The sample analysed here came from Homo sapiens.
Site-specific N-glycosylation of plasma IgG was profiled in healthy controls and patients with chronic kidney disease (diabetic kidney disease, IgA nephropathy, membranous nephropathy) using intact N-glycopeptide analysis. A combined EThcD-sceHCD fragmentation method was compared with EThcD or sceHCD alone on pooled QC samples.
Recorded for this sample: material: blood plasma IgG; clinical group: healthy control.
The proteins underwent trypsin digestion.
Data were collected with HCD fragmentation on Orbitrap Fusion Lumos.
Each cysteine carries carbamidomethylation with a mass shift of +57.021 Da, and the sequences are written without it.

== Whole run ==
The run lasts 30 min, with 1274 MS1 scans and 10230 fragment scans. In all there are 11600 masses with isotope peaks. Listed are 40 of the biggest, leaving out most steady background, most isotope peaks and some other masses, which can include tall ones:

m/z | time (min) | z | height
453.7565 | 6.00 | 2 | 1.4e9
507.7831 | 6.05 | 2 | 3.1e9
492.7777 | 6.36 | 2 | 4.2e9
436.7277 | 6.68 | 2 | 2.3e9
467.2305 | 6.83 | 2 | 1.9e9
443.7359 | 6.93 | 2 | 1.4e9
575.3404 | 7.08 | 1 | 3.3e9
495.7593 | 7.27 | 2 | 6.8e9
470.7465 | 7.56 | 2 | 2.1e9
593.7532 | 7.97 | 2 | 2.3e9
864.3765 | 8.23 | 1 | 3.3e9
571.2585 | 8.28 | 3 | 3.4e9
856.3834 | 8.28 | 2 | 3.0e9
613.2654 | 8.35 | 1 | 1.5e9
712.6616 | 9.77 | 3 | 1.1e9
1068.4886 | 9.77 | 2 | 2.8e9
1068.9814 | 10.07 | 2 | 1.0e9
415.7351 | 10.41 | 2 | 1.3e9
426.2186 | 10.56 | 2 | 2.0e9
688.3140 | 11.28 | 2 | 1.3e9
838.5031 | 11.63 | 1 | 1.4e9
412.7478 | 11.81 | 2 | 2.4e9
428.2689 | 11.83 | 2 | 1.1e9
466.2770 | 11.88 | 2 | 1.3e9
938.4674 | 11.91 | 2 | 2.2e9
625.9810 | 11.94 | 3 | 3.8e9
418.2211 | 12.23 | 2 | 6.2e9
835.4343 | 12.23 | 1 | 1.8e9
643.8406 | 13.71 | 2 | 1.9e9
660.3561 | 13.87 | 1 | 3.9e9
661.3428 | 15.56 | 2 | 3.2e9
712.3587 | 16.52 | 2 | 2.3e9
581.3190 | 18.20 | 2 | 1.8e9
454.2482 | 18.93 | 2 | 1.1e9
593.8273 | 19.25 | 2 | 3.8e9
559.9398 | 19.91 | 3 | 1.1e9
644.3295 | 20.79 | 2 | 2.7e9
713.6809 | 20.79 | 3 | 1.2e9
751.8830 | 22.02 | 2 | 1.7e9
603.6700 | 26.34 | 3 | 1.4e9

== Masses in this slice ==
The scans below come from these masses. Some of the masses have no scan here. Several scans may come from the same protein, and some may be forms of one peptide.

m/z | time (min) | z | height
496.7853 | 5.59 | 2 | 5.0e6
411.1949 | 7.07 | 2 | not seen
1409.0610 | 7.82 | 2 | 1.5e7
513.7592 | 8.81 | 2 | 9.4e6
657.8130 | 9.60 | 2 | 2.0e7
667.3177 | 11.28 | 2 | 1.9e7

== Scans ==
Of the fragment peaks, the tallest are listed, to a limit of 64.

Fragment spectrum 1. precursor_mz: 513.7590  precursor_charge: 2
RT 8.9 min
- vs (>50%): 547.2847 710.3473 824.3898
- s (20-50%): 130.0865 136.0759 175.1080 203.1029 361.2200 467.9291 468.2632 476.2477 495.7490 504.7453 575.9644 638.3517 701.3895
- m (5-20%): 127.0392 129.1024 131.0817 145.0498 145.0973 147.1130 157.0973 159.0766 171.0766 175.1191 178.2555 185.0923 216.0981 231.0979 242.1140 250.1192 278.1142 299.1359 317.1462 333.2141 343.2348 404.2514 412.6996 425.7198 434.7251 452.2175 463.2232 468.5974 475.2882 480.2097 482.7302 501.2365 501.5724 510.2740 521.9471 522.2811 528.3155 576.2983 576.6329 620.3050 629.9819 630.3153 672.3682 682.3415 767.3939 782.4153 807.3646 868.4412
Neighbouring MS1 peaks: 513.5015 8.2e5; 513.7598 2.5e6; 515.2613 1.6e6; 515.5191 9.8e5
Possible identities: {"GTTEYAASVK": "very strong, 99%"}
Source protein: Immunoglobulin heavy variable 3-49 (IGHV3-49, A0A0A0MS15)
Annotation:
638.3517 → y(6)
476.2477 → y(9)-H2O++
130.0865 → y(1)-NH3
136.0759 → Y immonium
767.3939 → y(7)
868.4412 → y(8)
475.2882 → y(5)
147.1130 → y(1)
129.1024 → y(1)-H2O
425.7198 → y(8)-H2O++
242.1140 → b(3)-H2O
434.7251 → y(8)++
333.2141 → y(3)
159.0766 → b(2)
404.2514 → y(4)
131.0817 → a(2)

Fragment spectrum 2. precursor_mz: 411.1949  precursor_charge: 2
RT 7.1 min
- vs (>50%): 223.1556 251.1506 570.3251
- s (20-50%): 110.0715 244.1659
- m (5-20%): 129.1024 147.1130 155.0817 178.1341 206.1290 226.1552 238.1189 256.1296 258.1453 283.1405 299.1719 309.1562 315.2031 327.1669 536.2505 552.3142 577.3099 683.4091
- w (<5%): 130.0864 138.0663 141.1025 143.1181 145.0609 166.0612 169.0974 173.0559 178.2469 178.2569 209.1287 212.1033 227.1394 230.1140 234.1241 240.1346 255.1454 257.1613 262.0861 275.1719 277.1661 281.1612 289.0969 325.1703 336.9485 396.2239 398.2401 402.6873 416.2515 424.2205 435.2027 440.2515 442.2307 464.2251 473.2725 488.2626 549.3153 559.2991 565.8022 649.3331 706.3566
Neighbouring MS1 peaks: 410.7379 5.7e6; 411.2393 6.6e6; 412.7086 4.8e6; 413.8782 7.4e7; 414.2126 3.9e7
Possible identities: {"N(+0.98)GITCQK": "strong, 90%"}
Source protein: Plasminogen (PLG, P00747)
Annotation:
536.2505 → y(4)
147.1130 → y(1)
129.1024 → y(1)-H2O
258.1453 → a(3)
435.2027 → y(3)
130.0864 → y(1)-NH3
649.3331 → y(5)
275.1719 → y(2)
173.0559 → b(2)
706.3566 → y(6)
257.1613 → y(2)-H2O
325.1703 → y(5)++
145.0609 → a(2)

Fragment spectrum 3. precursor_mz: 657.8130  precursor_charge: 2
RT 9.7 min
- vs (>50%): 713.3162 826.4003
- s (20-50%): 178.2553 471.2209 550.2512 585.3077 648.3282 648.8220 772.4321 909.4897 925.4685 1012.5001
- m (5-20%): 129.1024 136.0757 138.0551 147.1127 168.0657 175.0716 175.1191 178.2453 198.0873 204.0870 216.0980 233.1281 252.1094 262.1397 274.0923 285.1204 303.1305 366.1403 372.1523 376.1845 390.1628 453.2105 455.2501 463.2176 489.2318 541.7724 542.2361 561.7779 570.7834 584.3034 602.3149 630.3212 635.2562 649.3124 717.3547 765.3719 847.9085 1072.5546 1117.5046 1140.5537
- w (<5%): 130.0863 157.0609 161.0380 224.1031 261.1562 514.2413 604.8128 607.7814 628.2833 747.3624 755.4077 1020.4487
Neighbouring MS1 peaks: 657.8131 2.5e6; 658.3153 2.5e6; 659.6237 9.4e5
Possible identities: {"SSQSVLYSSNN(+0.98)K": "weak, 60%", "SSQSVLYSSN(+0.98)NK": "very weak, 35%"}
Too few site-determining ions to place the modification firmly.
Source protein: Immunoglobulin kappa variable 4-1 (IGKV4-1, P06312)
Annotation, taking the likeliest candidate:
826.4003 → y(7)
713.3162 → y(6)
1012.5001 → y(9)
550.2512 → y(5)
471.2209 → b(5)-H2O
925.4685 → y(8)
372.1523 → b(4)-H2O
489.2318 → b(5)
285.1204 → b(3)-H2O
463.2176 → y(4)
570.7834 → y(10)++
390.1628 → b(4)
602.3149 → b(6)
303.1305 → b(3)
147.1127 → y(1)
584.3034 → b(6)-H2O
216.0980 → internal SQ
129.1024 → y(1)-H2O
136.0757 → Y immonium
376.1845 → y(3)
198.0873 → internal SQ-H2O
765.3719 → b(7)
175.0716 → b(2)
1140.5537 → y(10)
262.1397 → y(2)
561.7779 → y(10)-H2O++
747.3624 → b(7)-H2O
130.0863 → y(1)-NH3
157.0609 → b(2)-H2O

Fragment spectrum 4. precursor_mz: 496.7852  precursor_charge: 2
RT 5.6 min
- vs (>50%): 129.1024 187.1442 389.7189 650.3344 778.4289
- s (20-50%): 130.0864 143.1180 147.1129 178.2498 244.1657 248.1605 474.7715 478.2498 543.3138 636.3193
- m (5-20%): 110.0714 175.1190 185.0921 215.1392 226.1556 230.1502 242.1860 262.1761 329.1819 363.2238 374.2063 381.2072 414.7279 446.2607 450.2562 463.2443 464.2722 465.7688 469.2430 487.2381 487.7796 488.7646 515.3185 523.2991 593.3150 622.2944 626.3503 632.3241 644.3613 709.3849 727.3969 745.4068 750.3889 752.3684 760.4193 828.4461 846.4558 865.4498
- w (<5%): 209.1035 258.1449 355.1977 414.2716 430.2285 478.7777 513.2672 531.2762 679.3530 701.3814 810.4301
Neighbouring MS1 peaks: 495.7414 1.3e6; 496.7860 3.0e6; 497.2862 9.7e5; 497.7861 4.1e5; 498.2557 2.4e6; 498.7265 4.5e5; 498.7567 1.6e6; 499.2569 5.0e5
Possible identities: {"TLKGE(+14.02)TTTK": "strong, 85%", "anything else": "very weak, 15%"}
Source protein: Immunoglobulin G-binding protein G (spg, P06654, Streptococcus sp.), a common contaminant
Annotation:
187.1442 → a(2)
129.1024 → y(1)-H2O
650.3344 → y(6)
778.4289 → y(7)
389.7189 → y(7)++
147.1129 → y(1)
248.1605 → y(2)
130.0864 → y(1)-NH3
543.3138 → b(5)
727.3969 → b(7)-H2O
487.7796 → parent-H2O++
626.3503 → b(6)-H2O
215.1392 → b(2)
446.2607 → y(8)++
846.4558 → b(8)
745.4068 → b(7)
644.3613 → b(6)
230.1502 → y(2)-H2O
381.2072 → y(7)-NH3++
760.4193 → y(7)-H2O
450.2562 → y(4)
828.4461 → b(8)-H2O
242.1860 → internal LK
414.7279 → b(8)-H2O++
329.1819 → internal KGE(+14.02)
593.3150 → y(5)
515.3185 → a(5)
632.3241 → y(6)-H2O
430.2285 → internal KGE(+14.02)T

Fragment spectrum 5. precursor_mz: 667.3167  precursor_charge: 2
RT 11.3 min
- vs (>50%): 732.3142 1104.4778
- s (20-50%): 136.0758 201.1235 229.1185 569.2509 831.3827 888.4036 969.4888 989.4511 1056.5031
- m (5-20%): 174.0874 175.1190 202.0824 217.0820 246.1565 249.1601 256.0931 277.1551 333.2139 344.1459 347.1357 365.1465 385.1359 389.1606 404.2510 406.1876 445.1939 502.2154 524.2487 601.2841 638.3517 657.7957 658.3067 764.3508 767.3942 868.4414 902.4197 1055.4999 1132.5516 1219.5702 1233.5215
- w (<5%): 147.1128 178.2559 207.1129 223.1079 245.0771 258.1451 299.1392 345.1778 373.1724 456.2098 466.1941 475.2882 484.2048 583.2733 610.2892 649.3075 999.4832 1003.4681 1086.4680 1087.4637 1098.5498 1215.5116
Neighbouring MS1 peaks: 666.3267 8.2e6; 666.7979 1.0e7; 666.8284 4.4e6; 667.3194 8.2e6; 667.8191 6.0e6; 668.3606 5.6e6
Possible identities: {"NSYTTEYAASVK": "very strong, 99%"}
Source protein: Immunoglobulin heavy variable 3-72 (IGHV3-72, A0A0B4J1Y9)
Annotation:
969.4888 → y(9)
136.0758 → Y immonium
1132.5516 → y(10)
658.3067 → parent-H2O++
868.4414 → y(8)
202.0824 → b(2)
365.1465 → b(3)
333.2139 → y(3)
767.3942 → y(7)
638.3517 → y(6)
174.0874 → a(2)
347.1357 → b(3)-H2O
404.2510 → y(4)
475.2882 → y(5)
466.1941 → b(4)
258.1451 → internal ASV
147.1128 → y(1)

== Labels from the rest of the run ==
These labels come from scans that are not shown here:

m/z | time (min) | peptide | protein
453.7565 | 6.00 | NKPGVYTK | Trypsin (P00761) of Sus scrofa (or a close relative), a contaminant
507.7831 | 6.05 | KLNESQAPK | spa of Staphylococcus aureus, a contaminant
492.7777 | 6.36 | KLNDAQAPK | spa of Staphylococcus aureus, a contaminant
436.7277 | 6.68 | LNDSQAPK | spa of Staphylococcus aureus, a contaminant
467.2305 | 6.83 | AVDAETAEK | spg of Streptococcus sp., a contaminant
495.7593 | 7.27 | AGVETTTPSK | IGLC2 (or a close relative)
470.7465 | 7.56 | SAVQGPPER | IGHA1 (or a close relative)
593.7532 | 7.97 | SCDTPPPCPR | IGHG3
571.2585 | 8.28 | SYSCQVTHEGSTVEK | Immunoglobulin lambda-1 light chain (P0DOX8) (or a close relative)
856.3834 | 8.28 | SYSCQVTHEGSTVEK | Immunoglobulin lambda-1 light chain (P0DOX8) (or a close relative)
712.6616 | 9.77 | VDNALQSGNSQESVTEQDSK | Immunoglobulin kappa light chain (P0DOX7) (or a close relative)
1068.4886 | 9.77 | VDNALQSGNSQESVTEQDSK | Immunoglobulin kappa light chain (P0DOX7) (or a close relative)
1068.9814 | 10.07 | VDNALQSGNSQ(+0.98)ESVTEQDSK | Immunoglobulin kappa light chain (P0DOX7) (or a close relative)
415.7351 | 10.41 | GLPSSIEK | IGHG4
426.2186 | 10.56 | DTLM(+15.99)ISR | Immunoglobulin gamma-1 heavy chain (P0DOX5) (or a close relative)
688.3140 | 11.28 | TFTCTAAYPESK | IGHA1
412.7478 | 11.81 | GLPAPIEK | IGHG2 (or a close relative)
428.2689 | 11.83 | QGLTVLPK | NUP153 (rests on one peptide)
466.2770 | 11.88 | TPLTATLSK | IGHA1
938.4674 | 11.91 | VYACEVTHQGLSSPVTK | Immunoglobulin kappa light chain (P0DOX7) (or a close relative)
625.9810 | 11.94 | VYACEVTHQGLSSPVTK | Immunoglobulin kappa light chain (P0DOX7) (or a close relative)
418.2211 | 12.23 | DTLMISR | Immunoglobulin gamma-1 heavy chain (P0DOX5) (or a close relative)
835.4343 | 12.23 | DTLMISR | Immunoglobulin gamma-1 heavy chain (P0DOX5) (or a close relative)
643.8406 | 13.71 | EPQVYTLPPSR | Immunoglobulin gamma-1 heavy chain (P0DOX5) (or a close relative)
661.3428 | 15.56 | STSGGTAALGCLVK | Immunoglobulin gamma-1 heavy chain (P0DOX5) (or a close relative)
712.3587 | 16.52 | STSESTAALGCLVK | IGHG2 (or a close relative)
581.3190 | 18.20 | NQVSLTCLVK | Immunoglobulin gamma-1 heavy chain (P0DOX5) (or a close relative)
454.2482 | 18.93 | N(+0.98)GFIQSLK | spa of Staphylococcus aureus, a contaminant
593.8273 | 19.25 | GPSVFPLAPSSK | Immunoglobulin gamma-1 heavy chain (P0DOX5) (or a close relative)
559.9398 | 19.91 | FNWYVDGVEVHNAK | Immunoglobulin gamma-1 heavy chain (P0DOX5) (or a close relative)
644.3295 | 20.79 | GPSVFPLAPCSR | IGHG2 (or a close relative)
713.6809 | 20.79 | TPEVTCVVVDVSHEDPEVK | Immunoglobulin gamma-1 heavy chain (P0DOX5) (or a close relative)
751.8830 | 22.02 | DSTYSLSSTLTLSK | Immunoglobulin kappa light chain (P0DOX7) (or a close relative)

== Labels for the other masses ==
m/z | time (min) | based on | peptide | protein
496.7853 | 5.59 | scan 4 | TLKGE(+14.02)TTTK | spg of Streptococcus sp., a contaminant
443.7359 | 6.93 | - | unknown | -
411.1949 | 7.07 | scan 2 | N(+0.98)GITCQK | PLG
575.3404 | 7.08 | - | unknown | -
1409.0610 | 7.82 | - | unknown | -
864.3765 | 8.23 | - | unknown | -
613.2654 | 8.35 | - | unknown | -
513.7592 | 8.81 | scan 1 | GTTEYAASVK | IGHV3-49
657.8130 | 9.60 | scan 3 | SSQSVLYSSNN(+0.98)K (site uncertain) | IGKV4-1
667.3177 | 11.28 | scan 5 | NSYTTEYAASVK | IGHV3-72
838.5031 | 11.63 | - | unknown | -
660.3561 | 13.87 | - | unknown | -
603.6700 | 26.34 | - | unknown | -